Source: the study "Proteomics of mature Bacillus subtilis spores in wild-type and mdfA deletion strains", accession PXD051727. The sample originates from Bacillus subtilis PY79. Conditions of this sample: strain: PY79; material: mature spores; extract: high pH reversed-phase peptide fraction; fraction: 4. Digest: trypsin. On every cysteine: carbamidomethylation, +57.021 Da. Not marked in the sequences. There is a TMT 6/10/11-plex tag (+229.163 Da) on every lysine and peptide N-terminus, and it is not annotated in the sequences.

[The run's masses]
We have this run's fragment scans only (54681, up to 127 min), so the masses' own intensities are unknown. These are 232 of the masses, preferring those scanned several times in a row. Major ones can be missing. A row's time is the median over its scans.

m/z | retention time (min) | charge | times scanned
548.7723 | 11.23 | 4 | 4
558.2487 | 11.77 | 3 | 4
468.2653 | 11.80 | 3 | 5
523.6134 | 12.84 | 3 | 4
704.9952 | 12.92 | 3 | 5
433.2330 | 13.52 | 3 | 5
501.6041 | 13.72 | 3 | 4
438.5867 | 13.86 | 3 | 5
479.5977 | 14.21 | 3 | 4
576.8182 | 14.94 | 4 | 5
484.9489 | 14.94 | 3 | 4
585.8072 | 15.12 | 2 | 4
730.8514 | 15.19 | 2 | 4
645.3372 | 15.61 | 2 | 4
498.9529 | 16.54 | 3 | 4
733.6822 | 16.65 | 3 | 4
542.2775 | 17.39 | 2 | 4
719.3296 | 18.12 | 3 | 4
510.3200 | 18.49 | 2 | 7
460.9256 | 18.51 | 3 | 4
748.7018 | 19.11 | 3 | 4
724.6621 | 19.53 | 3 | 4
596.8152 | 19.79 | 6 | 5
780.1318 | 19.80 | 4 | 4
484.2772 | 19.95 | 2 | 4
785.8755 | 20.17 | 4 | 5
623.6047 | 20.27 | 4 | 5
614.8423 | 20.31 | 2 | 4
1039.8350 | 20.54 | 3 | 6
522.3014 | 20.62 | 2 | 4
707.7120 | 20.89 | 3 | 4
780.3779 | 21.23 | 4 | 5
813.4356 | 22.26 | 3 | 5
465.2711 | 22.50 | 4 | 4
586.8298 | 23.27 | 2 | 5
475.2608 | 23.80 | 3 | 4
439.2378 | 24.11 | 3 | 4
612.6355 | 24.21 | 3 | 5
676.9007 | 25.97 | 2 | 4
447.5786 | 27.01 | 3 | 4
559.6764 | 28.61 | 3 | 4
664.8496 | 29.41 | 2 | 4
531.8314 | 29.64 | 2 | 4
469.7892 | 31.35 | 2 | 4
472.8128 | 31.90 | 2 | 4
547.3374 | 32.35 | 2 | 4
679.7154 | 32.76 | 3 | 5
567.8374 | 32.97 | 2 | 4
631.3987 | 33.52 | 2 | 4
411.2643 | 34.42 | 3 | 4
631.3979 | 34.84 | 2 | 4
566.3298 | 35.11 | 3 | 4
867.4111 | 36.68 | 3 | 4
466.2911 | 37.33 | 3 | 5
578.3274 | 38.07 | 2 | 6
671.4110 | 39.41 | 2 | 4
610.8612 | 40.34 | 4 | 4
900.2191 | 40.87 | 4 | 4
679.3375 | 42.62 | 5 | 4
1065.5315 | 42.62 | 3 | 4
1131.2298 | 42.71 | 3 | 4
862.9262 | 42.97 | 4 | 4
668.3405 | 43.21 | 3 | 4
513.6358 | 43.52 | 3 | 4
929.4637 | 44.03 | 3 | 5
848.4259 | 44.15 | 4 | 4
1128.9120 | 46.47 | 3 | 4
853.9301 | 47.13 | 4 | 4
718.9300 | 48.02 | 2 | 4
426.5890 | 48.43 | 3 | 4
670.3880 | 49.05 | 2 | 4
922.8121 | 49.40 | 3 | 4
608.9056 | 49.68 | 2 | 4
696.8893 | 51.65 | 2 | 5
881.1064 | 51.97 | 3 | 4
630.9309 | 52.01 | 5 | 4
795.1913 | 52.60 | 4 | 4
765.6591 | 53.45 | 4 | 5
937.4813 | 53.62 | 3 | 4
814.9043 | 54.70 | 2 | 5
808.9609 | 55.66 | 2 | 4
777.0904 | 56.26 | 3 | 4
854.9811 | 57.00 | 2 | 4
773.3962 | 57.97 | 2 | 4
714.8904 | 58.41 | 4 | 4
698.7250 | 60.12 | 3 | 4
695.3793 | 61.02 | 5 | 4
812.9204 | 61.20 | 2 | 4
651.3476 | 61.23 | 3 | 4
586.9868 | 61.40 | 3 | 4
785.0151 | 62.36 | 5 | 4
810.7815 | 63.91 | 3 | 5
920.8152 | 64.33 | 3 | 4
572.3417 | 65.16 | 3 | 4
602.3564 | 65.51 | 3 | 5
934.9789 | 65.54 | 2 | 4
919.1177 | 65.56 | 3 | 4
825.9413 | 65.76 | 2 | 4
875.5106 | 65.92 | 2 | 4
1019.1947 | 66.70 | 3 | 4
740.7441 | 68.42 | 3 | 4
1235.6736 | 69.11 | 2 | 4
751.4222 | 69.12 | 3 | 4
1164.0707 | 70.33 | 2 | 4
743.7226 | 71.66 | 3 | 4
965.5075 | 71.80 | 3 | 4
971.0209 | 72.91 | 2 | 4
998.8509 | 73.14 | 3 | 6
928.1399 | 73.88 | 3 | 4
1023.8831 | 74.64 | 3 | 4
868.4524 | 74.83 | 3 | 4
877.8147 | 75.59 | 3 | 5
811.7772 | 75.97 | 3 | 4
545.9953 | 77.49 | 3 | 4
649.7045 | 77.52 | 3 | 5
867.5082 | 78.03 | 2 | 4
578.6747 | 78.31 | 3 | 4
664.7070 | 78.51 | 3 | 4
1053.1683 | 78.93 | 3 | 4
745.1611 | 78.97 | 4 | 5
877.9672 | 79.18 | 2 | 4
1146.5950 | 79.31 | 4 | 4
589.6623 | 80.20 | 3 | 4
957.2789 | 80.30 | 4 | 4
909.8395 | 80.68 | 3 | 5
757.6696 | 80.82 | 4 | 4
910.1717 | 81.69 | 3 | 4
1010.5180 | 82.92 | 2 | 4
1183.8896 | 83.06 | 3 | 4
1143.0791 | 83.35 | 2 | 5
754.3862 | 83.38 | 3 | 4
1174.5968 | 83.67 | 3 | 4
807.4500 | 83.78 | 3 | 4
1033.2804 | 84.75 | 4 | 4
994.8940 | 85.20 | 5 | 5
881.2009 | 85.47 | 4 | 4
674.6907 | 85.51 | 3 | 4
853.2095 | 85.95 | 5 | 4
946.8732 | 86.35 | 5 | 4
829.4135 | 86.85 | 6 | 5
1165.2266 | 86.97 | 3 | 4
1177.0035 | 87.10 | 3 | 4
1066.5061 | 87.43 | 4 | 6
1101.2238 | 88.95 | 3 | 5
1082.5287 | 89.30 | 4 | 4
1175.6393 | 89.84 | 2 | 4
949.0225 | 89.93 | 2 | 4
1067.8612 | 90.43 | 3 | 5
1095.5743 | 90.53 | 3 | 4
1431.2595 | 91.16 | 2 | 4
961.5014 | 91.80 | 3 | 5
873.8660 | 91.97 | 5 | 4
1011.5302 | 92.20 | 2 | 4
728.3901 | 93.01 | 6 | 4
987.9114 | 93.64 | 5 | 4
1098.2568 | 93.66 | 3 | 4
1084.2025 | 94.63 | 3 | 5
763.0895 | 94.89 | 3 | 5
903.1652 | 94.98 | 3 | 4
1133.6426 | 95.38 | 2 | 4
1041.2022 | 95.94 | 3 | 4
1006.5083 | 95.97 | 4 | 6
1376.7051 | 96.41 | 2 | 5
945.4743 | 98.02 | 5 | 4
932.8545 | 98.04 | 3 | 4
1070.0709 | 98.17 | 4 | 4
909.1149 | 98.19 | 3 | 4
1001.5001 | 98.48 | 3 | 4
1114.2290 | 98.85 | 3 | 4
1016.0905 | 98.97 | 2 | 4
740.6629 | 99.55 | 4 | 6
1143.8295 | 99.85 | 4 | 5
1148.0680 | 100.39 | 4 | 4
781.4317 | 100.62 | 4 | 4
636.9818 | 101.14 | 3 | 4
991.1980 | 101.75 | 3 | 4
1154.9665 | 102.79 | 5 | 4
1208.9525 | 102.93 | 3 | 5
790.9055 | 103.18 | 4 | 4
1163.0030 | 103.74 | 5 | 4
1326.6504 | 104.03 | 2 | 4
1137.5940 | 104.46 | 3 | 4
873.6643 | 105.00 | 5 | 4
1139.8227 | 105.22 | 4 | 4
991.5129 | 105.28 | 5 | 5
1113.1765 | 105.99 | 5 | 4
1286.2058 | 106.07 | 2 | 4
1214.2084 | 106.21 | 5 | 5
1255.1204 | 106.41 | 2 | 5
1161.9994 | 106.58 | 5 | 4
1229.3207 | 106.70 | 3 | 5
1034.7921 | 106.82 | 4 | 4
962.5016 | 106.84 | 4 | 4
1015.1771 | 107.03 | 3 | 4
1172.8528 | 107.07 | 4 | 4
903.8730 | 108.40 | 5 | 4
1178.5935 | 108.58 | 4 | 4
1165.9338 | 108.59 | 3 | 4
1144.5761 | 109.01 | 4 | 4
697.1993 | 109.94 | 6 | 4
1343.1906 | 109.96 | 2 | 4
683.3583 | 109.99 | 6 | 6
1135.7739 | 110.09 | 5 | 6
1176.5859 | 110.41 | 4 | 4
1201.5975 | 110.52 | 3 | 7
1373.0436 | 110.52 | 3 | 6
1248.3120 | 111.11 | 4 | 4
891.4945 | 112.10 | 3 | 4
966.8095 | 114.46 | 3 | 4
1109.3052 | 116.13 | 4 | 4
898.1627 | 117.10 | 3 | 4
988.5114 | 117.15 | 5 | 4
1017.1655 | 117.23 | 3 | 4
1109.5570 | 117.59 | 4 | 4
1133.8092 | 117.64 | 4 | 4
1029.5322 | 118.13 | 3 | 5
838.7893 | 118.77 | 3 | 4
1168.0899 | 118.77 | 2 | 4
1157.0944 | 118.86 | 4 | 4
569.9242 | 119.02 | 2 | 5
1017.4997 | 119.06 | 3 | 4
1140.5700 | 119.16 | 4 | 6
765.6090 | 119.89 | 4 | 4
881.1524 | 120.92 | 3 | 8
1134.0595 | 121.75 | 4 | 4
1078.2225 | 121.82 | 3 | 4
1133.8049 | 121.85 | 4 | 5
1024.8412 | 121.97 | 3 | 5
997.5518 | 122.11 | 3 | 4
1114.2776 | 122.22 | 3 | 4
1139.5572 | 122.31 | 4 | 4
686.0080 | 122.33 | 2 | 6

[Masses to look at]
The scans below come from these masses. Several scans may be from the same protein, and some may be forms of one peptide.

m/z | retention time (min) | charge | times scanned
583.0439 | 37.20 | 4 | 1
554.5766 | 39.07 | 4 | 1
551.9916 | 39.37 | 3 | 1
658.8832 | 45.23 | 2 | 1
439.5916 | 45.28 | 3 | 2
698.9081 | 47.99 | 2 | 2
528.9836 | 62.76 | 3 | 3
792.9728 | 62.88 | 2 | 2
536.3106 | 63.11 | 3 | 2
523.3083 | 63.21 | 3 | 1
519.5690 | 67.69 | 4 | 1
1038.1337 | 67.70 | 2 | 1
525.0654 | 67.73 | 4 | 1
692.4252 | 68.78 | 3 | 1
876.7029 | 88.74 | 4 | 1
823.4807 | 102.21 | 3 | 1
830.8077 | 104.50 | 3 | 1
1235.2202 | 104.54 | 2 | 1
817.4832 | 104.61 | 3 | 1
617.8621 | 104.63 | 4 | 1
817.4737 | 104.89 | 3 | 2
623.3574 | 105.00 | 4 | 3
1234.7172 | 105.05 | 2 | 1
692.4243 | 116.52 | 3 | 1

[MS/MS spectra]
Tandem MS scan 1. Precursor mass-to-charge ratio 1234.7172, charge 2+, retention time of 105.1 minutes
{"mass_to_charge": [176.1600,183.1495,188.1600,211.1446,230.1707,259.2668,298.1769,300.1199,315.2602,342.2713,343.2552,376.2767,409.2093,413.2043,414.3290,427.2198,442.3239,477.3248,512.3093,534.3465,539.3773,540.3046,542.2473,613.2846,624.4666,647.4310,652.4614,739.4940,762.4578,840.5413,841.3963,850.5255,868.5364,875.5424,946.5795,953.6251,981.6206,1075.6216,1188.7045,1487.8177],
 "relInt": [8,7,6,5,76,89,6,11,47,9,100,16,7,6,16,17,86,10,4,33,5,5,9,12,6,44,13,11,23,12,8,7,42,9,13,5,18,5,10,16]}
Peaks accounted for: 183.1495 (int(PI-CO)), 211.1446 (int(PI)), 230.1707 (tag ion), 298.1769 (int(PIS)), 300.1199 (int(PSD)), 315.2602 (a1), 343.2552 (b1), 376.2767 (y1), 413.2043 (int(IPSD)), 414.3290 (a2), 427.2198 (int(PISE)), 442.3239 (b2), 477.3248 (y2), 534.3465 (y3), 539.3773 (b3), 540.3046 (int(PISEI)), 542.2473 (int(PSDLE)), 613.2846 (int(PSDLEA)), 624.4666 (a4), 647.4310 (y4), 652.4614 (b4), 739.4940 (b5), 762.4578 (y5), 840.5413 (a6), 850.5255 (b6-H2O), 868.5364 (b6), 875.5424 (y6), 946.5795 (y7), 953.6251 (a7), 981.6206 (b7), 1075.6216 (y8), 1188.7045 (y9), 1487.8177 (y12)
Best match: IVPISEIPSDLEAIDIGTK, 99%
Source protein: Phosphoglycerate kinase (pgk, P40924)

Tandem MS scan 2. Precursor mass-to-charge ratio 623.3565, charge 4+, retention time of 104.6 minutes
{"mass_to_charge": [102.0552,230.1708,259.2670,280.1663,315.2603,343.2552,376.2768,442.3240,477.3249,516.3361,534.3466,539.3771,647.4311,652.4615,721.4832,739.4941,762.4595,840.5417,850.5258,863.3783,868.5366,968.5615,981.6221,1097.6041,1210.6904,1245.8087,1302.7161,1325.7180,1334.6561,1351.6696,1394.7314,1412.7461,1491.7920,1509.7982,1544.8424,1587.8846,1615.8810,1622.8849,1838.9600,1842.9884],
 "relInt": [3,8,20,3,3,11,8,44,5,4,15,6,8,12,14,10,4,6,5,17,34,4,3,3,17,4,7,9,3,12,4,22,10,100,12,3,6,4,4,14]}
Relative to scan 1, the neutral mass is about 21.98 Da heavier. The peaks in common include that scan's b5, b6, b7, y1, y2, y3, y4 and y5. Shifted by that mass: that scan's y8 to 1097.6041, y9 to 1210.6904, y12 to 1509.7982.
Peaks accounted for: 102.0552 (Imm-E), 230.1708 (tag ion), 315.2603 (a1), 343.2552 (b1), 376.2768 (y1), 442.3240 (b2), 477.3249 (y2), 516.3361 (y3-H2O), 534.3466 (y3), 539.3771 (b3), 647.4311 (y4), 652.4615 (b4), 721.4832 (b5-H2O), 739.4941 (b5), 762.4595 (y5), 840.5417 (a6), 850.5258 (b6-H2O), 868.5366 (b6), 981.6221 (b7), 1097.6041 (y8), 1210.6904 (y9), 1325.7180 (y10), 1394.7314 (y11-H2O), 1412.7461 (y11), 1491.7920 (y12-H2O), 1509.7982 (y12), 1544.8424 (b12), 1587.8846 (a13), 1615.8810 (b13), 1622.8849 (y13), 1838.9600 (y15)
Best match: IVPISEIPSDLEAIDIGTK with a sodium ion in place of a proton (+21.982 Da) (unlocalised), 90%
Source protein: Phosphoglycerate kinase (pgk, P40924)

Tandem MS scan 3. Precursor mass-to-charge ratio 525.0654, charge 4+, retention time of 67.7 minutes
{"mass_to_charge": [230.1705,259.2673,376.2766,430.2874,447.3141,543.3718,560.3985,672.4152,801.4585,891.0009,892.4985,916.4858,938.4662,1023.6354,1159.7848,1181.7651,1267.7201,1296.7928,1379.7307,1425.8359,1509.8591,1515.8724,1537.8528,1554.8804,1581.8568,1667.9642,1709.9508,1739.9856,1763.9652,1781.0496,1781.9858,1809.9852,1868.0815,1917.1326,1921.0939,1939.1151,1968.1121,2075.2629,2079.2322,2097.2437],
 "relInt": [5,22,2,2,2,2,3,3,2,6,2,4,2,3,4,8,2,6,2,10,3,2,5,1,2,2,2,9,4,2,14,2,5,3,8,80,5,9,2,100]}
Peaks accounted for: 230.1705 (tag ion), 376.2766 (y1), 430.2874 (b2), 447.3141 (y2), 543.3718 (b3), 560.3985 (y3), 672.4152 (b4), 801.4585 (b5), 916.4858 (b6), 1181.7651 (y6), 1296.7928 (y7), 1425.8359 (y8), 1509.8591 (a9), 1537.8528 (b9), 1554.8804 (y9), 1667.9642 (y10), 1781.0496 (y11), 2097.2437 (p)
Best match: SLLEEDKIELAK + a sodium ion in place of a proton (+21.982 Da) (site open), 90%
Source protein: Phosphoglycerate kinase (pgk, P40924)

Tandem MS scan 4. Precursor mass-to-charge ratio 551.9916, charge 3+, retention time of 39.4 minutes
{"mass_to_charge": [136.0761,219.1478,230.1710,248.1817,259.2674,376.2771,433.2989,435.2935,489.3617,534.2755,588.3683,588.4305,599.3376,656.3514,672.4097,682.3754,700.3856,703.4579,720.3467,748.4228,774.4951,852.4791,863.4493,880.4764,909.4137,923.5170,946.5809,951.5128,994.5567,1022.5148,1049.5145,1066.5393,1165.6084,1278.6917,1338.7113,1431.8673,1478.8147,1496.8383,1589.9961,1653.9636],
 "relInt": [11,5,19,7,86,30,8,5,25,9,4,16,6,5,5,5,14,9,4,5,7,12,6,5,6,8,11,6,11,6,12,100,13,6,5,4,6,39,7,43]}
Peaks accounted for: 136.0761 (Imm-Y), 230.1710 (tag ion), 376.2771 (y1), 489.3617 (y2), 588.3683 (a3), 588.4305 (y3), 599.3376 (b3-NH3), 700.3856 (b4-NH3), 703.4579 (y4), 774.4951 (y5), 852.4791 (a5), 863.4493 (b5-NH3), 880.4764 (b5), 923.5170 (a6), 951.5128 (b6), 1049.5145 (b7-NH3), 1066.5393 (b7), 1165.6084 (b8), 1278.6917 (b9), 1653.9636 (p)
Best match: TRETYADVIK, 99%
Source protein: Phosphoglycerate kinase (pgk, P40924)

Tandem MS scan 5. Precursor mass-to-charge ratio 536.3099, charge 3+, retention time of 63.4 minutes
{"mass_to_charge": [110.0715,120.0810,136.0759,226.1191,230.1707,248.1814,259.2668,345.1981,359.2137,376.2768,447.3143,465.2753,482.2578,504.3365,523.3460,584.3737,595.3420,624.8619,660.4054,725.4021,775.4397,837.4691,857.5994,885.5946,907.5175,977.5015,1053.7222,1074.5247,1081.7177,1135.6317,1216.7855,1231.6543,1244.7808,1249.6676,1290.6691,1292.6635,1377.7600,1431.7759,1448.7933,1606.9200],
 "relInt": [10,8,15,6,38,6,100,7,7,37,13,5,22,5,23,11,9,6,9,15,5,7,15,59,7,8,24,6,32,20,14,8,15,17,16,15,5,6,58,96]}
Peaks accounted for: no assignments
Best match: no reliable match

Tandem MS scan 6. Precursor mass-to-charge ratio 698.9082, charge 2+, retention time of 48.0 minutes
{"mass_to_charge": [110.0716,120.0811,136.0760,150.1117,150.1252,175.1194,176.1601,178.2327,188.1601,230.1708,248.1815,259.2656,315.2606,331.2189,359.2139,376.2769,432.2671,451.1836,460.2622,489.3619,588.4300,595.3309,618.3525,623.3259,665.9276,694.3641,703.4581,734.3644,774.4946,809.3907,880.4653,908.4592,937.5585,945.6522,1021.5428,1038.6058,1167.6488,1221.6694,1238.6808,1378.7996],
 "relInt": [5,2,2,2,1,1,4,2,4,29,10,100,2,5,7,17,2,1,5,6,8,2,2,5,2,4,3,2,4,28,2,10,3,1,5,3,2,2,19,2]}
Compared with scan 4, this peptide measures about 257.15 Da lighter. The peaks in common include that scan's y1, y2, y3, y4 and y5. Shifted by that mass: that scan's b5 to 623.3259 (b3 here), b6 to 694.3641 (b4 here), b7 to 809.3907 (b5 here), b8 to 908.4592 (b6 here), b9 to 1021.5428 (b7 here).
Peaks accounted for: 136.0760 (Imm-Y), 230.1708 (tag ion), 331.2189 (a1), 359.2139 (b1), 376.2769 (y1), 432.2671 (a2), 451.1836 (int(TYAD)), 460.2622 (b2), 489.3619 (y2), 588.4300 (y3), 595.3309 (a3), 623.3259 (b3), 694.3641 (b4), 703.4581 (y4), 774.4946 (y5), 809.3907 (b5), 880.4653 (a6), 908.4592 (b6), 937.5585 (y6), 1021.5428 (b7), 1038.6058 (y7)
Best match: ETYADVIK, 99%
Source protein: Phosphoglycerate kinase (pgk, P40924)

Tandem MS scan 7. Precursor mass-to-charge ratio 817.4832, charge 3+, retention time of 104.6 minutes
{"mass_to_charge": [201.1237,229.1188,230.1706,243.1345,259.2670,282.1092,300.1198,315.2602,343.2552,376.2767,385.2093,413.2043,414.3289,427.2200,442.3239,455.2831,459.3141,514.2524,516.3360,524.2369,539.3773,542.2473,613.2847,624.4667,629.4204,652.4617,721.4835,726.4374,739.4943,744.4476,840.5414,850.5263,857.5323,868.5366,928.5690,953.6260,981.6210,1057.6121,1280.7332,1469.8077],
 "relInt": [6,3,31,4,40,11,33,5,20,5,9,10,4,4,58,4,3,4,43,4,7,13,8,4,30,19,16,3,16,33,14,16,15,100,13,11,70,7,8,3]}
Relative to scan 1, the neutral mass is about 17.99 Da lighter. The peaks in common include scan 1's b1, b2, b3, b4, b5, b6, b7 and y1. Moved by the same mass: that scan's y6 to 857.5323, y7 to 928.5690, y8 to 1057.6121, y12 to 1469.8077.
Peaks accounted for: 201.1237 (int(IS)), 229.1188 (int(DL)), 230.1706 (tag ion), 243.1345 (int(EI)), 282.1092 (int(PSD-H2O)), 300.1198 (int(PSD)), 315.2602 (a1), 343.2552 (b1), 376.2767 (y1), 413.2043 (int(IPSD)), 414.3289 (a2), 427.2200 (int(PISE)), 442.3239 (b2), 459.3141 (y2), 516.3360 (y3), 539.3773 (b3), 542.2473 (int(PSDLE)), 613.2847 (int(PSDLEA)), 624.4667 (a4), 629.4204 (y4), 652.4617 (b4), 721.4835 (b5-H2O), 726.4374 (y5-H2O), 739.4943 (b5), 744.4476 (y5), 840.5414 (a6), 850.5263 (b6-H2O), 857.5323 (y6), 868.5366 (b6), 928.5690 (y7), 953.6260 (a7), 981.6210 (b7), 1057.6121 (y8), 1280.7332 (b10), 1469.8077 (y12)
Best match: IVPISEIPSDLEAIDIGT[Dehydrated]K, 90%
Source protein: Phosphoglycerate kinase (pgk, P40924)

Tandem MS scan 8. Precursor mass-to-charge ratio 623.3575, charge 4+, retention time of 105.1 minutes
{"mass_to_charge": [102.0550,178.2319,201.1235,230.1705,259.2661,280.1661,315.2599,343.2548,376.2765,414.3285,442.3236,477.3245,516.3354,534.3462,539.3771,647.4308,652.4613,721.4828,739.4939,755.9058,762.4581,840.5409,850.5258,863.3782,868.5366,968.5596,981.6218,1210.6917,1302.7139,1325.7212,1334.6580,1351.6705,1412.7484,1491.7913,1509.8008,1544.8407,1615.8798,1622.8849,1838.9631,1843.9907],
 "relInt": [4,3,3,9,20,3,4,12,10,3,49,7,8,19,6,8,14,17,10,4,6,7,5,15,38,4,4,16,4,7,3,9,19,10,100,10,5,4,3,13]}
The same precursor as scan 2. The peaks in common include that scan's y4, y5, y9, y10, y11, y12, y13 and y15.
Peaks accounted for: 102.0550 (Imm-E), 201.1235 (int(IS)), 230.1705 (tag ion), 315.2599 (a1), 343.2548 (b1), 376.2765 (y1), 414.3285 (a2), 442.3236 (b2), 477.3245 (y2), 516.3354 (y3-H2O), 534.3462 (y3), 539.3771 (b3), 647.4308 (y4), 652.4613 (b4), 721.4828 (b5-H2O), 739.4939 (b5), 762.4581 (y5), 840.5409 (a6), 850.5258 (b6-H2O), 868.5366 (b6), 981.6218 (b7), 1210.6917 (y9), 1325.7212 (y10), 1412.7484 (y11), 1491.7913 (y12-H2O), 1509.8008 (y12), 1544.8407 (b12), 1615.8798 (b13), 1622.8849 (y13), 1838.9631 (y15), 1843.9907 (b15)
Best match: IVPISEIPSDLEAIDIGTK with a sodium ion in place of a proton (+21.982 Da); the site is not settled, 90%
Source protein: Phosphoglycerate kinase (pgk, P40924)

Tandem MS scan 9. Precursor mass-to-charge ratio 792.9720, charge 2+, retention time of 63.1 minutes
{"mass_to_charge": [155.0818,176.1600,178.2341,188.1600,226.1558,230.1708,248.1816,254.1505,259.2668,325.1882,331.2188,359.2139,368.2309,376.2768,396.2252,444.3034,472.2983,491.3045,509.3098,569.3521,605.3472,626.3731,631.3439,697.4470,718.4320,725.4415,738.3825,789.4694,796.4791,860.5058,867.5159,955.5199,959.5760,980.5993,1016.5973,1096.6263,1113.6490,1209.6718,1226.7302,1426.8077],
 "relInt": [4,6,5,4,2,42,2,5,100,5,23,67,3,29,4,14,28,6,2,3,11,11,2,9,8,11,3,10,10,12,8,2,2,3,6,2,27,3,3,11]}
Peaks accounted for: 155.0818 (int(PG)), 230.1708 (tag ion), 254.1505 (int(PGV)), 325.1882 (int(PGVA)), 331.2188 (a1), 359.2139 (b1), 376.2768 (y1), 396.2252 (int(PGVAA)), 444.3034 (a2), 472.2983 (b2), 491.3045 (y2), 509.3098 (int(PGVAAL)), 569.3521 (b3), 605.3472 (y3), 626.3731 (b4), 697.4470 (a5), 718.4320 (y4), 725.4415 (b5), 789.4694 (y5), 796.4791 (b6), 860.5058 (y6), 867.5159 (b7), 959.5760 (y7), 980.5993 (b8), 1016.5973 (y8), 1096.6263 (y9-NH3), 1113.6490 (y9), 1209.6718 (b10), 1226.7302 (y10)
Best match: ELPGVAALNDK, 99%
Source protein: Phosphoglycerate kinase (pgk, P40924)

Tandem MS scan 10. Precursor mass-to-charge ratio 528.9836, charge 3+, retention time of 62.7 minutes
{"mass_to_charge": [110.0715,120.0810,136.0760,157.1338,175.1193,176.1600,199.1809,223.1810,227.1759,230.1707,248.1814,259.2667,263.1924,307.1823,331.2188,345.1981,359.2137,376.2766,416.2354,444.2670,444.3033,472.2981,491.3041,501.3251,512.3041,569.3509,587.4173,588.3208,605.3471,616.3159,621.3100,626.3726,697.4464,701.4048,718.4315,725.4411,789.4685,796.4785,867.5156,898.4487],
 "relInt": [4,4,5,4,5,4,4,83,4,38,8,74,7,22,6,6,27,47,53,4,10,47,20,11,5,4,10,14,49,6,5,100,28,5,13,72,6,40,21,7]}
The same neutral mass as scan 9, at another charge and at about the same time. Shared peaks include scan 9's b5, b6, b7, y1, y2, y3, y4 and y5.
Peaks accounted for: 230.1707 (tag ion), 331.2188 (a1), 359.2137 (b1), 376.2766 (y1), 444.3033 (a2), 472.2981 (b2), 491.3041 (y2), 569.3509 (b3), 588.3208 (y3-NH3), 605.3471 (y3), 626.3726 (b4), 697.4464 (a5), 701.4048 (y4-NH3), 718.4315 (y4), 725.4411 (b5), 789.4685 (y5), 796.4785 (b6), 867.5156 (b7)
Best match: ELPGVAALNDK, 99%
Source protein: Phosphoglycerate kinase (pgk, P40924)

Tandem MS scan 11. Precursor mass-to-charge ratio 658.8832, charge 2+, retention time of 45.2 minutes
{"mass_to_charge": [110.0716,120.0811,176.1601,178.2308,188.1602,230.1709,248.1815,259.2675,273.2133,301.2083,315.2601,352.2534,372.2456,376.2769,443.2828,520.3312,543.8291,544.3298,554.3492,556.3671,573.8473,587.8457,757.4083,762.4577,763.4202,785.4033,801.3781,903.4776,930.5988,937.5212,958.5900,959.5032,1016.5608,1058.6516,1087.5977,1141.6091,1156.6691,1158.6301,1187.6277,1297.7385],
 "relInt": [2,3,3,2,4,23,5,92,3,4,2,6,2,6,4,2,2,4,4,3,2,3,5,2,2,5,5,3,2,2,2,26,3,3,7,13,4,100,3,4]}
Peaks accounted for: 230.1709 (tag ion), 273.2133 (a1), 301.2083 (b1), 376.2769 (y1), 757.4083 (a5), 785.4033 (b5), 903.4776 (y6), 1016.5608 (y7)
Best match: ALGYEVGK + a sodium ion in place of a proton (+21.982 Da) (site open), 40%
Source protein: Phosphoglycerate kinase (pgk, P40924), if the peptide is right

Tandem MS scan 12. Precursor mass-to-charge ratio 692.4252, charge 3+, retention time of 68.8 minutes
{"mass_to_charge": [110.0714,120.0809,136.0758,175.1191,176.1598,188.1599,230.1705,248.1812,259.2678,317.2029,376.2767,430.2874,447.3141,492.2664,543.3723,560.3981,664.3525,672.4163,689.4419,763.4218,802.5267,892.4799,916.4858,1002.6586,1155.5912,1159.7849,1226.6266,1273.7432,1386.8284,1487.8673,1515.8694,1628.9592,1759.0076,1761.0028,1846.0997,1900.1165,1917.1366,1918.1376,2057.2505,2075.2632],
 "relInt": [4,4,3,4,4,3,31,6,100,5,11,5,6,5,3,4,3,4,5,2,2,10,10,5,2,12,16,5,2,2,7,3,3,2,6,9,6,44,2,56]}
Against scan 3, this peptide measures about 21.98 Da lighter. Recurring here: that scan's b2, b3, b4, b6, y1, y2 and y3. Shifted by that mass: that scan's b9 to 1515.8694, y6 to 1159.7849.
Peaks accounted for: 230.1705 (tag ion), 317.2029 (b1), 376.2767 (y1), 430.2874 (b2), 447.3141 (y2), 543.3723 (b3), 560.3981 (y3), 672.4163 (b4), 689.4419 (y4), 802.5267 (y5), 916.4858 (b6), 1159.7849 (y6), 1273.7432 (b7), 1386.8284 (b8), 1487.8673 (a9), 1515.8694 (b9), 1628.9592 (b10), 2075.2632 (p)
Best match: SLLEEDKIELAK, 99%
Source protein: Phosphoglycerate kinase (pgk, P40924)

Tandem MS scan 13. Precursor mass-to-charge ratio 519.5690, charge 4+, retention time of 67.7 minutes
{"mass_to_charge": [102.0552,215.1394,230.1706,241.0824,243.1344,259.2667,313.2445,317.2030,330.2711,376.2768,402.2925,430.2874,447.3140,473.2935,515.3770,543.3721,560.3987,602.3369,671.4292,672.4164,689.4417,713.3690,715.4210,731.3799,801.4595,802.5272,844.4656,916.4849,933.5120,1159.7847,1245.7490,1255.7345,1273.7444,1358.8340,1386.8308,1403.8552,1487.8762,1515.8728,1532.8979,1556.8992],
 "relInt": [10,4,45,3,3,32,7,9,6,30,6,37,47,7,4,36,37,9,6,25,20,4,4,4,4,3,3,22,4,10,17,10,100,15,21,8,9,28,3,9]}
The same neutral mass as scan 12, at another charge. Shared peaks include scan 12's b8, b9, y1, y2, y3, y4, y5 and y6.
Peaks accounted for: 102.0552 (Imm-E), 215.1394 (int(LE-CO)), 230.1706 (tag ion), 243.1344 (int(LE)), 317.2030 (b1), 376.2768 (y1), 402.2925 (a2), 430.2874 (b2), 447.3140 (y2), 473.2935 (int(DK)), 515.3770 (a3), 543.3721 (b3), 560.3987 (y3), 602.3369 (int(EDK)), 671.4292 (y4-H2O), 672.4164 (b4), 689.4417 (y4), 715.4210 (int(EDKI)), 731.3799 (int(EEDK)), 801.4595 (b5), 802.5272 (y5), 916.4849 (b6), 1159.7847 (y6), 1245.7490 (a7), 1255.7345 (b7-H2O), 1273.7444 (b7), 1358.8340 (a8), 1386.8308 (b8), 1403.8552 (y8), 1487.8762 (a9), 1515.8728 (b9), 1532.8979 (y9)
Best match: SLLEEDKIELAK, 99%
Source protein: Phosphoglycerate kinase (pgk, P40924)

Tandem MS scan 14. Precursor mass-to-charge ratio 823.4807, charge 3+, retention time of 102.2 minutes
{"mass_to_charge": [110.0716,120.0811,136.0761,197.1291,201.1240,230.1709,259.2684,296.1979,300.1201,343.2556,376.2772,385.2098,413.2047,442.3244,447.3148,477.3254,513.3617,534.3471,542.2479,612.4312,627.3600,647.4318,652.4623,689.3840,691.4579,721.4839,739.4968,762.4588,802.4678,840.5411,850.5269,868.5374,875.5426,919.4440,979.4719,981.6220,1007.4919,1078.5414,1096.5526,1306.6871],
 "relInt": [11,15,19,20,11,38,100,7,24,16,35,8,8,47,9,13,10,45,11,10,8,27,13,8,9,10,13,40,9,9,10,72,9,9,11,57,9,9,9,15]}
The same neutral mass as scan 1, at another charge, but 3 min earlier. Recurring here: scan 1's b6, b7, y1, y2, y3, y4, y5 and y6.
Peaks accounted for: 197.1291 (int(VP)), 201.1240 (int(IS)), 230.1709 (tag ion), 300.1201 (int(PSD)), 343.2556 (b1), 376.2772 (y1), 413.2047 (int(IPSD)), 442.3244 (b2), 477.3254 (y2), 534.3471 (y3), 542.2479 (int(PSDLE)), 647.4318 (y4), 652.4623 (b4), 721.4839 (b5-H2O), 739.4968 (b5), 762.4588 (y5), 840.5411 (a6), 850.5269 (b6-H2O), 868.5374 (b6), 875.5426 (y6), 981.6220 (b7)
Best match: IVPISEIPSDLEAIDIGTK, 99%
Source protein: Phosphoglycerate kinase (pgk, P40924)

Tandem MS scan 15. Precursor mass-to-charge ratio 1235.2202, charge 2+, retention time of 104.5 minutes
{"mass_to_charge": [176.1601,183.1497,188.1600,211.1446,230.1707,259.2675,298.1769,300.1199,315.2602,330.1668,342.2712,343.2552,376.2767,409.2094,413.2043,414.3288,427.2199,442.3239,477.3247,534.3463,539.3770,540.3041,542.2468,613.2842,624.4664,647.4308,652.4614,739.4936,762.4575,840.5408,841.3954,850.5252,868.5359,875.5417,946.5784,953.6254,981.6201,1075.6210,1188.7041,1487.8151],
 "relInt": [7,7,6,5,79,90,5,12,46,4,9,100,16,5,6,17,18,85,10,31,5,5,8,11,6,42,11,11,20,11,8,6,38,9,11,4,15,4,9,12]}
Peaks accounted for: 183.1497 (int(PI-CO)), 211.1446 (int(PI)), 230.1707 (tag ion), 298.1769 (int(PIS)), 300.1199 (int(PSD)), 315.2602 (a1), 330.1668 (int(ISE)), 343.2552 (b1), 376.2767 (y1), 413.2043 (int(IPSD)), 414.3288 (a2), 427.2199 (int(PISE)), 442.3239 (b2), 477.3247 (y2), 534.3463 (y3), 539.3770 (b3), 540.3041 (int(PISEI)), 542.2468 (int(PSDLE)), 613.2842 (int(PSDLEA)), 624.4664 (a4), 647.4308 (y4), 652.4614 (b4), 739.4936 (b5), 762.4575 (y5), 840.5408 (a6), 850.5252 (b6-H2O), 868.5359 (b6), 875.5417 (y6), 946.5784 (y7), 953.6254 (a7), 981.6201 (b7), 1075.6210 (y8), 1188.7041 (y9), 1487.8151 (y12)
Best match: IVPISEIPSDLEAIDIGTK selected as M+1, 99%
Source protein: Phosphoglycerate kinase (pgk, P40924)

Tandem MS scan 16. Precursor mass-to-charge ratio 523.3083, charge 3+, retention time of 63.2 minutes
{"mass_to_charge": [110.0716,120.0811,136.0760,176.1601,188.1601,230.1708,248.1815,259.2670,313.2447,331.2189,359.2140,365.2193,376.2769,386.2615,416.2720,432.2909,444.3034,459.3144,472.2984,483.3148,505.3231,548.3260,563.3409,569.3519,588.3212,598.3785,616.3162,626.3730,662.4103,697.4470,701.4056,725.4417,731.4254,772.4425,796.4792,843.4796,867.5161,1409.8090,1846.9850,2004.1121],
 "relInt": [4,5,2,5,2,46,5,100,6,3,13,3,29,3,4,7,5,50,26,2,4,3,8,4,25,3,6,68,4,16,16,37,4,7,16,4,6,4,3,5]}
Against scan 10, this peptide measures about 17.03 Da lighter. The peaks in common include that scan's b1, b2, b3, b4, b5, b6, b7 and y1. Moved by the same mass: that scan's y3 to 588.3212, y4 to 701.4056, y5 to 772.4425.
Peaks accounted for: 230.1708 (tag ion), 331.2189 (a1), 359.2140 (b1), 376.2769 (y1), 444.3034 (a2), 472.2984 (b2), 569.3519 (b3), 588.3212 (y3), 598.3785 (a4), 626.3730 (b4), 697.4470 (a5), 701.4056 (y4), 725.4417 (b5), 772.4425 (y5), 796.4792 (b6), 843.4796 (y6), 867.5161 (b7)
Best match: ELPGVAALN[Ammonia-loss]DK, 75%
Source protein: Phosphoglycerate kinase (pgk, P40924), if the peptide is right

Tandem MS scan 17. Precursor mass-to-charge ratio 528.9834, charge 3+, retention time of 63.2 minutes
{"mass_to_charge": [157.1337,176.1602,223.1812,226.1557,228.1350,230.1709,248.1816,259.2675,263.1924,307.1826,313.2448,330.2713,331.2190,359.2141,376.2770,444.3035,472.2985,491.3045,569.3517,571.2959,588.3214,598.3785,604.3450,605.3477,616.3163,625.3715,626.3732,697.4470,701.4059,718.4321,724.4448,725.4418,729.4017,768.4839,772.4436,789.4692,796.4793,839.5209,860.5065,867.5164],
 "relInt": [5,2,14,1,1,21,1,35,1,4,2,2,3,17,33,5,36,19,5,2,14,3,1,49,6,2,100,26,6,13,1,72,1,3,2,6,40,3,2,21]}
The same precursor as scan 10. Recurring here: scan 10's b5, b6, b7, y1, y2, y3, y4 and y5.
Peaks accounted for: 228.1350 (int(LN)), 230.1709 (tag ion), 331.2190 (a1), 359.2141 (b1), 376.2770 (y1), 444.3035 (a2), 472.2985 (b2), 491.3045 (y2), 569.3517 (b3), 588.3214 (y3-NH3), 598.3785 (a4), 605.3477 (y3), 626.3732 (b4), 697.4470 (a5), 701.4059 (y4-NH3), 718.4321 (y4), 725.4418 (b5), 768.4839 (a6), 772.4436 (y5-NH3), 789.4692 (y5), 796.4793 (b6), 839.5209 (a7), 860.5065 (y6), 867.5164 (b7)
Best match: ELPGVAALNDK, 99%
Source protein: Phosphoglycerate kinase (pgk, P40924)

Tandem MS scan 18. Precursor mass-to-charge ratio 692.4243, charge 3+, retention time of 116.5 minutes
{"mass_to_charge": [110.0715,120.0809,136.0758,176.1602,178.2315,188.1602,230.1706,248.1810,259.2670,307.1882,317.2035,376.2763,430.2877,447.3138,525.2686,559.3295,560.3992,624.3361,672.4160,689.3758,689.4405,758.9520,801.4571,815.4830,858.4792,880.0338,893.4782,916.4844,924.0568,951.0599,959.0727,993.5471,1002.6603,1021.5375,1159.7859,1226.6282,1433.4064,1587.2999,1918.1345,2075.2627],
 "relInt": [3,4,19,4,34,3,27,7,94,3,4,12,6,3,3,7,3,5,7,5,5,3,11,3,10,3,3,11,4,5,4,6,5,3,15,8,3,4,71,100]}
The same precursor as scan 12, but 48 min later. The peaks in common include that scan's b2, b4, b6, y1, y2, y3, y4 and y6.
Peaks accounted for: 230.1706 (tag ion), 317.2035 (b1), 376.2763 (y1), 430.2877 (b2), 447.3138 (y2), 560.3992 (y3), 672.4160 (b4), 689.4405 (y4), 801.4571 (b5), 880.0338 (y11^2+), 916.4844 (b6), 1159.7859 (y6), 2075.2627 (p)
Best match: SLLEEDKIELAK, 90%
Source protein: Phosphoglycerate kinase (pgk, P40924)

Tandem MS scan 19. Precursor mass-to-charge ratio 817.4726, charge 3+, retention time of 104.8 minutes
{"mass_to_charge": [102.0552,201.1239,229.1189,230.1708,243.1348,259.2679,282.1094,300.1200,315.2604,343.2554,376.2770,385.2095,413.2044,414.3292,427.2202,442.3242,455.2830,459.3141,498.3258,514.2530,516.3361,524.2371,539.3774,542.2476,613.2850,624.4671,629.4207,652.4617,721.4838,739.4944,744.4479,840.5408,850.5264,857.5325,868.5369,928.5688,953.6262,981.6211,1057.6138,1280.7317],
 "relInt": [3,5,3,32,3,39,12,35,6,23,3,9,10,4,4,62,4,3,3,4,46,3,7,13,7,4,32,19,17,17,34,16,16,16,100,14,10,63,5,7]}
Same precursor as scan 7 and at about the same time. Shared peaks include that scan's y1, y2, y3, y4, y5, y6, y7 and y8.
Peaks accounted for: 102.0552 (Imm-E), 201.1239 (int(IS)), 229.1189 (int(DL)), 230.1708 (tag ion), 243.1348 (int(EI)), 282.1094 (int(PSD-H2O)), 300.1200 (int(PSD)), 315.2604 (a1), 343.2554 (b1), 376.2770 (y1), 413.2044 (int(IPSD)), 414.3292 (a2), 427.2202 (int(PISE)), 442.3242 (b2), 459.3141 (y2), 498.3258 (y3-H2O), 516.3361 (y3), 539.3774 (b3), 542.2476 (int(PSDLE)), 613.2850 (int(PSDLEA)), 624.4671 (a4), 629.4207 (y4), 652.4617 (b4), 721.4838 (b5-H2O), 739.4944 (b5), 744.4479 (y5), 840.5408 (a6), 850.5264 (b6-H2O), 857.5325 (y6), 868.5369 (b6), 928.5688 (y7), 953.6262 (a7), 981.6211 (b7), 1057.6138 (y8), 1280.7317 (b10)
Best match: IVPISEIPSDLEAIDIGT[Dehydrated]K, 90%
Source protein: Phosphoglycerate kinase (pgk, P40924)

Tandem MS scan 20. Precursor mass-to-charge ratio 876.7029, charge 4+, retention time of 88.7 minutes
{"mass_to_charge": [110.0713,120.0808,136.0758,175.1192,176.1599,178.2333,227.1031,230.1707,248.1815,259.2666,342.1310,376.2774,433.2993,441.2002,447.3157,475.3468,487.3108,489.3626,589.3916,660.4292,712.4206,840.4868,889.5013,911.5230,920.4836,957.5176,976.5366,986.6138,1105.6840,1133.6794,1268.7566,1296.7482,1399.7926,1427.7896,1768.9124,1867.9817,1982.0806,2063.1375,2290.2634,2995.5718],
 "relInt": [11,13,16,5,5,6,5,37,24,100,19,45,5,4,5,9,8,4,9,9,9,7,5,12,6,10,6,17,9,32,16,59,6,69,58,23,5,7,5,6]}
Peaks accounted for: 120.0808 (Imm-F), 136.0758 (Imm-Y), 227.1031 (int(PE)), 230.1707 (tag ion), 342.1310 (int(PED)), 376.2774 (y1), 441.2002 (int(PEDV)), 475.3468 (y2), 589.3916 (y3), 660.4292 (y4), 889.5013 (y6), 976.5366 (y7), 986.6138 (b5), 1105.6840 (a6), 1133.6794 (b6), 1268.7566 (a7), 1296.7482 (b7), 1399.7926 (a8), 1427.7896 (b8), 1768.9124 (b11), 1867.9817 (b12)
Best match: EKGVNFYMPEDVLVADDFSNDANVK, 99%
Source protein: Phosphoglycerate kinase (pgk, P40924)

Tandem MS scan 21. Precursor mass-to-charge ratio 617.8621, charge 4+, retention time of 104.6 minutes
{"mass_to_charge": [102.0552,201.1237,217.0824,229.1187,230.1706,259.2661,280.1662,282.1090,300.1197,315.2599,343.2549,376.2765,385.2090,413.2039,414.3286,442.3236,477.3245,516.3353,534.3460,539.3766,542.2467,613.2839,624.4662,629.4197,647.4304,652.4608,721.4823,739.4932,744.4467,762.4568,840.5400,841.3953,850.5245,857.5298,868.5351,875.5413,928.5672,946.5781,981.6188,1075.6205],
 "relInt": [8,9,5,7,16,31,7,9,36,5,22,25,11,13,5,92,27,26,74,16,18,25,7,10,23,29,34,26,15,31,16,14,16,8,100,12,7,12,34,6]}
Same neutral mass as scan 1, at another charge and at about the same time. The peaks in common include that scan's y1, y2, y3, y4, y5, y6, y7 and y8.
Peaks accounted for: 102.0552 (Imm-E), 201.1237 (int(IS)), 217.0824 (int(SE)), 229.1187 (int(DL)), 230.1706 (tag ion), 282.1090 (int(PSD-H2O)), 300.1197 (int(PSD)), 315.2599 (a1), 343.2549 (b1), 376.2765 (y1), 413.2039 (int(IPSD)), 414.3286 (a2), 442.3236 (b2), 477.3245 (y2), 516.3353 (y3-H2O), 534.3460 (y3), 539.3766 (b3), 542.2467 (int(PSDLE)), 613.2839 (int(PSDLEA)), 624.4662 (a4), 629.4197 (y4-H2O), 647.4304 (y4), 652.4608 (b4), 721.4823 (b5-H2O), 739.4932 (b5), 744.4467 (y5-H2O), 762.4568 (y5), 840.5400 (a6), 850.5245 (b6-H2O), 857.5298 (y6-H2O), 868.5351 (b6), 875.5413 (y6), 928.5672 (y7-H2O), 946.5781 (y7), 981.6188 (b7), 1075.6205 (y8)
Best match: IVPISEIPSDLEAIDIGTK, 99%
Source protein: Phosphoglycerate kinase (pgk, P40924)

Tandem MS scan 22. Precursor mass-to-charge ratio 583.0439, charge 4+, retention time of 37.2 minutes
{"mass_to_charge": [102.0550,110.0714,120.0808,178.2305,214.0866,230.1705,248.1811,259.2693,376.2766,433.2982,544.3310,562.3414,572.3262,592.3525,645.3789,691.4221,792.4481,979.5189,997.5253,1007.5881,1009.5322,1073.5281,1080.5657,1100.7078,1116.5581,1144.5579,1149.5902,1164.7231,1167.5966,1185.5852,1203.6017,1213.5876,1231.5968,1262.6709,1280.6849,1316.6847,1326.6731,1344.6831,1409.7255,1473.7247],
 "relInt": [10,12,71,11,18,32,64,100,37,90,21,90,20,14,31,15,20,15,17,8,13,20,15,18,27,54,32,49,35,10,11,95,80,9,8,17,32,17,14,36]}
Peaks accounted for: 102.0550 (Imm-E), 110.0714 (Imm-H), 120.0808 (Imm-F), 230.1705 (tag ion), 376.2766 (y1), 433.2982 (y2), 544.3310 (y3-H2O), 562.3414 (y3), 645.3789 (y4-CH4SO), 792.4481 (y5-CH4SO), 1009.5322 (b9-CH4SO), 1073.5281 (b9), 1080.5657 (y7-H2O), 1144.5579 (b10), 1167.5966 (y8-H2O), 1203.6017 (a11), 1213.5876 (b11-H2O), 1231.5968 (b11), 1280.6849 (b12-CH4SO), 1316.6847 (a12), 1326.6731 (b12-H2O), 1344.6831 (b12), 1409.7255 (b13-CH4SO), 1473.7247 (b13)
Best match: M[Oxidation]SHISTGGGASLEFM[Oxidation]EGK, 90%
Source protein: Phosphoglycerate kinase (pgk, P40924)

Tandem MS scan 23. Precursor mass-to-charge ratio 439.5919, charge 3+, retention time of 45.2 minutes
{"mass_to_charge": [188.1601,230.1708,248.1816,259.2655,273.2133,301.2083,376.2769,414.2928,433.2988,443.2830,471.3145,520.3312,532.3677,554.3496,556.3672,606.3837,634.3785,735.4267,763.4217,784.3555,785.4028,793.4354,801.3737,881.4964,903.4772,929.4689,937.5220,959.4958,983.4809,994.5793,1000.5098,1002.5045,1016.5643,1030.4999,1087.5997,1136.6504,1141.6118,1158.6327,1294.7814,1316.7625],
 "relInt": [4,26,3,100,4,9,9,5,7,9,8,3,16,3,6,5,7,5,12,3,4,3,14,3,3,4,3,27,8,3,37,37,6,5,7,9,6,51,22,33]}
Peaks accounted for: 230.1708 (tag ion), 273.2133 (a1), 301.2083 (b1), 376.2769 (y1), 414.2928 (b2), 433.2988 (y2), 471.3145 (b3), 532.3677 (y3), 606.3837 (a4), 634.3785 (b4), 785.4028 (b5), 903.4772 (y6), 1016.5643 (y7), 1316.7625 (p)
Best match: ALGYEVGK, carrying a sodium ion in place of a proton (+21.982 Da) at an undetermined site, 40%
Source protein: Phosphoglycerate kinase (pgk, P40924), if the peptide is right

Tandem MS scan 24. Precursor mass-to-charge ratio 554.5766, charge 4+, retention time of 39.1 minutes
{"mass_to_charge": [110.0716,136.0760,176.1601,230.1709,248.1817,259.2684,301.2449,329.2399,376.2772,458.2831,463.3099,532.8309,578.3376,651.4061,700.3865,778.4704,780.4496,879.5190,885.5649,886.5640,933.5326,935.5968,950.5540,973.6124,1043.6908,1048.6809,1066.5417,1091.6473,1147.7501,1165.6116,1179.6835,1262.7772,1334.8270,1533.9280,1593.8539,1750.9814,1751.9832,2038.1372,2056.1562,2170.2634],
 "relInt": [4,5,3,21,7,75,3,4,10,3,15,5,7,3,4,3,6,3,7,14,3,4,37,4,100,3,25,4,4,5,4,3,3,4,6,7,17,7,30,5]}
Peaks accounted for: 136.0760 (Imm-Y), 230.1709 (tag ion), 376.2772 (y1), 463.3099 (y2), 578.3376 (y3), 700.3865 (b4-NH3), 933.5326 (y12-NH3^2+), 935.5968 (y4), 1048.6809 (y5), 1066.5417 (b7), 1147.7501 (y6), 1165.6116 (b8), 1262.7772 (y7), 1750.9814 (b11), 1751.9832 (b11 13C)
Best match: TRETYADVIKN[Deamidated]SK selected as M+2, 60%
Source protein: Phosphoglycerate kinase (pgk, P40924), if the peptide is right

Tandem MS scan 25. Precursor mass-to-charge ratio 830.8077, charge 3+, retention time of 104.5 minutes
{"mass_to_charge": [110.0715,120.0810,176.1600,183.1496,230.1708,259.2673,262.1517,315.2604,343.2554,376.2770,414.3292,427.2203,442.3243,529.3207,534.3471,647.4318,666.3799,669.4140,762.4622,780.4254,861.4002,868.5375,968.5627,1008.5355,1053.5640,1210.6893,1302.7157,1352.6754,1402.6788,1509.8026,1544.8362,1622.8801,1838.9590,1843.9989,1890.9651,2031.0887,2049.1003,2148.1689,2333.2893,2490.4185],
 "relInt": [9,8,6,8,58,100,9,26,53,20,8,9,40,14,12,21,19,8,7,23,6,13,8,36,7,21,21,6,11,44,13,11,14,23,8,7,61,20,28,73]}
Same neutral mass as scan 8, in a different charge state. A modification may sit on another residue here, which would move the fragments between the two sites. Shared peaks include scan 8's b15, y1, y3, y4, y5, y12, y13 and y15.
Peaks accounted for: 230.1708 (tag ion), 315.2604 (a1), 343.2554 (b1), 376.2770 (y1), 414.3292 (a2), 427.2203 (int(PISE)), 442.3243 (b2), 534.3471 (y3), 647.4318 (y4), 762.4622 (y5), 868.5375 (b6), 1302.7157 (b10), 1509.8026 (y12), 1544.8362 (b12), 1622.8801 (y13), 1838.9590 (y15), 1843.9989 (b15), 2031.0887 (y17-H2O), 2049.1003 (y17), 2148.1689 (y18), 2490.4185 (p)
Best match: IVPISEIPSDLEAIDIGTK with a sodium ion in place of a proton (+21.982 Da); the site is not settled, 90%
Source protein: Phosphoglycerate kinase (pgk, P40924)

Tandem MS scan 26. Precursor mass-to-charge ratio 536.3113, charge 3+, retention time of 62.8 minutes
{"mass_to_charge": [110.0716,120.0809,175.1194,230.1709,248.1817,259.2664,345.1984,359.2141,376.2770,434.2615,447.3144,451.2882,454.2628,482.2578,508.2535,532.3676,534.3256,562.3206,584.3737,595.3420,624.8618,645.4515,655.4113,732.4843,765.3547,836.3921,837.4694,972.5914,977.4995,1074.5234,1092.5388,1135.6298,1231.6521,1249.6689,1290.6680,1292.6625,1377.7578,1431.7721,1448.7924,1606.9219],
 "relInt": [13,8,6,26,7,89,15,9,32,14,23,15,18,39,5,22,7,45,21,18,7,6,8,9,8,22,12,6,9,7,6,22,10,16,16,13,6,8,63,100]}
Peaks accounted for: no assignments
Best match: no peptide assigned

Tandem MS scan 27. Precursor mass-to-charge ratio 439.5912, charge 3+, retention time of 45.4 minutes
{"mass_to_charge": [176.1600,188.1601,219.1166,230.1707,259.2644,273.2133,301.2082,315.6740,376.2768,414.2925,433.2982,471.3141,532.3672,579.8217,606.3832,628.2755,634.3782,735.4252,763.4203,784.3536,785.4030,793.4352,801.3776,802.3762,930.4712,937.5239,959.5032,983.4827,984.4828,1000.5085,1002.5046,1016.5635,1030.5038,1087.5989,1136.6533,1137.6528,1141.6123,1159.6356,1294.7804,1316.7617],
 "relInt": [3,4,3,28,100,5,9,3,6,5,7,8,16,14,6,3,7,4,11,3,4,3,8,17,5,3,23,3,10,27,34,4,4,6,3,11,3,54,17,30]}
Peaks accounted for: 230.1707 (tag ion), 273.2133 (a1), 301.2082 (b1), 376.2768 (y1), 414.2925 (b2), 433.2982 (y2), 471.3141 (b3), 532.3672 (y3), 606.3832 (a4), 634.3782 (b4), 785.4030 (b5), 1016.5635 (y7), 1316.7617 (p)
Best match: ALGYEVGK + a sodium ion in place of a proton (+21.982 Da) (site open), 40%
Source protein: Phosphoglycerate kinase (pgk, P40924), if the peptide is right

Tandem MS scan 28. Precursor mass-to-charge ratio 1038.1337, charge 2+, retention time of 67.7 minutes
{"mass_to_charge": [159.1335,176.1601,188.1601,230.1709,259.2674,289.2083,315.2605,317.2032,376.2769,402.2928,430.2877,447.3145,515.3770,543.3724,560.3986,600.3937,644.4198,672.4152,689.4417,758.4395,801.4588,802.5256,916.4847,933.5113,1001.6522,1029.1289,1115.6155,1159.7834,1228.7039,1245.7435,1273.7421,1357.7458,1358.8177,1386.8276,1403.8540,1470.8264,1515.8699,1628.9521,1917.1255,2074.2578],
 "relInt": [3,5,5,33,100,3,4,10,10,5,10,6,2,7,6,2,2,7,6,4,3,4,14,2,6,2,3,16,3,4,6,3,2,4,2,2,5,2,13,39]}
The same neutral mass as scan 12, in a different charge state. Shared peaks include scan 12's b9, b10, y1, y2, y3, y4, y5 and y6.
Peaks accounted for: 230.1709 (tag ion), 289.2083 (a1), 317.2032 (b1), 376.2769 (y1), 402.2928 (a2), 430.2877 (b2), 447.3145 (y2), 515.3770 (a3), 543.3724 (b3), 560.3986 (y3), 600.3937 (int(KIE)), 644.4198 (a4), 672.4152 (b4), 689.4417 (y4), 758.4395 (b9^2+), 801.4588 (b5), 802.5256 (y5), 916.4847 (b6), 1029.1289 (p-H2O^2+), 1159.7834 (y6), 1245.7435 (a7), 1273.7421 (b7), 1386.8276 (b8), 1403.8540 (y8), 1515.8699 (b9), 1628.9521 (b10)
Best match: SLLEEDKIELAK, 99%
Source protein: Phosphoglycerate kinase (pgk, P40924)

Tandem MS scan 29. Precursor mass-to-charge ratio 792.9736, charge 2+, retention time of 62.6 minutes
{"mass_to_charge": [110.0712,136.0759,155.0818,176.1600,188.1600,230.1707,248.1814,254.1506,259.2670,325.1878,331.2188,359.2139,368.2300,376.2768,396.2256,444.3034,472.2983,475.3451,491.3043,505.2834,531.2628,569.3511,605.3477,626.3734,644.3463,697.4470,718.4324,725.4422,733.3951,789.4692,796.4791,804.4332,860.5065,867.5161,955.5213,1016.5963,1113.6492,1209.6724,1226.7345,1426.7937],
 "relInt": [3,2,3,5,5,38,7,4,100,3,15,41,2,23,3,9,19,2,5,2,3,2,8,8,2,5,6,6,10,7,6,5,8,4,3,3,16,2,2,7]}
The same precursor as scan 9. Recurring here: scan 9's y2, y3, y4, y5, y6, y8, y9 and y10.
Peaks accounted for: 155.0818 (int(PG)), 230.1707 (tag ion), 254.1506 (int(PGV)), 325.1878 (int(PGVA)), 331.2188 (a1), 359.2139 (b1), 376.2768 (y1), 396.2256 (int(PGVAA)), 444.3034 (a2), 472.2983 (b2), 491.3043 (y2), 569.3511 (b3), 605.3477 (y3), 626.3734 (b4), 697.4470 (a5), 718.4324 (y4), 725.4422 (b5), 789.4692 (y5), 796.4791 (b6), 860.5065 (y6), 867.5161 (b7), 1016.5963 (y8), 1113.6492 (y9), 1209.6724 (b10), 1226.7345 (y10)
Best match: ELPGVAALNDK, 99%
Source protein: Phosphoglycerate kinase (pgk, P40924)

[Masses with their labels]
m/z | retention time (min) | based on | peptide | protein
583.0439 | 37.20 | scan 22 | M[Oxidation]SHISTGGGASLEFM[Oxidation]EGK | pgk
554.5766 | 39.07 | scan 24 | TRETYADVIKN[Deamidated]SK selected as M+2 (uncertain) | pgk, if the peptide is right
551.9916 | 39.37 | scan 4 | TRETYADVIK | pgk
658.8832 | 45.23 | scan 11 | ALGYEVGK with a sodium ion in place of a proton (+21.982 Da); the site is not settled (only a guess) | pgk, if the peptide is right
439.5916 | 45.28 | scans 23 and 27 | ALGYEVGK and a sodium ion in place of a proton (+21.982 Da), position not fixed by the fragments (only a guess) | pgk, if the peptide is right
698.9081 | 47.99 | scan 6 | ETYADVIK | pgk
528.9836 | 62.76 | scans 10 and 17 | ELPGVAALNDK | pgk
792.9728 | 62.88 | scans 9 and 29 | ELPGVAALNDK | pgk
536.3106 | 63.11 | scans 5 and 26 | unassigned | -
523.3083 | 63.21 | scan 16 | ELPGVAALN[Ammonia-loss]DK (uncertain) | pgk, if the peptide is right
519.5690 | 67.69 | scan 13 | SLLEEDKIELAK | pgk
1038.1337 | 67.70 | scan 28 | SLLEEDKIELAK | pgk
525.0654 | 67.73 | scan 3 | SLLEEDKIELAK with a sodium ion in place of a proton (+21.982 Da); the site is not settled | pgk
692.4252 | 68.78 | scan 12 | SLLEEDKIELAK | pgk
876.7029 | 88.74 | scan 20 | EKGVNFYMPEDVLVADDFSNDANVK | pgk
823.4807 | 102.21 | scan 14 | IVPISEIPSDLEAIDIGTK | pgk
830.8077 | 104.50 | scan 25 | IVPISEIPSDLEAIDIGTK + a sodium ion in place of a proton (+21.982 Da) (site open) | pgk
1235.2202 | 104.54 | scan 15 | IVPISEIPSDLEAIDIGTK selected as M+1 | pgk
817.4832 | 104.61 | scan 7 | IVPISEIPSDLEAIDIGT[Dehydrated]K | pgk
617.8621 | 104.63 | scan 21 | IVPISEIPSDLEAIDIGTK | pgk
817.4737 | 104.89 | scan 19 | IVPISEIPSDLEAIDIGT[Dehydrated]K | pgk
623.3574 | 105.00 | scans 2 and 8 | IVPISEIPSDLEAIDIGTK with a sodium ion in place of a proton (+21.982 Da) (unlocalised) | pgk
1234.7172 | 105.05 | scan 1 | IVPISEIPSDLEAIDIGTK | pgk
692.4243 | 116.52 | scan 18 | SLLEEDKIELAK | pgk

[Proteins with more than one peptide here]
- Scans 1, 2, 3, 4, 6, 7, 8, 9, 10, 12, 13, 14, 15, 17, 18, 19, 20, 21, 22, 25, 28 and 29: 7 peptides of Phosphoglycerate kinase (pgk, P40924). These scans cover residues 236-247, 255-308 and 366-394 of its 394 residues. Scans 11, 16, 23, 24 and 27 may belong here too.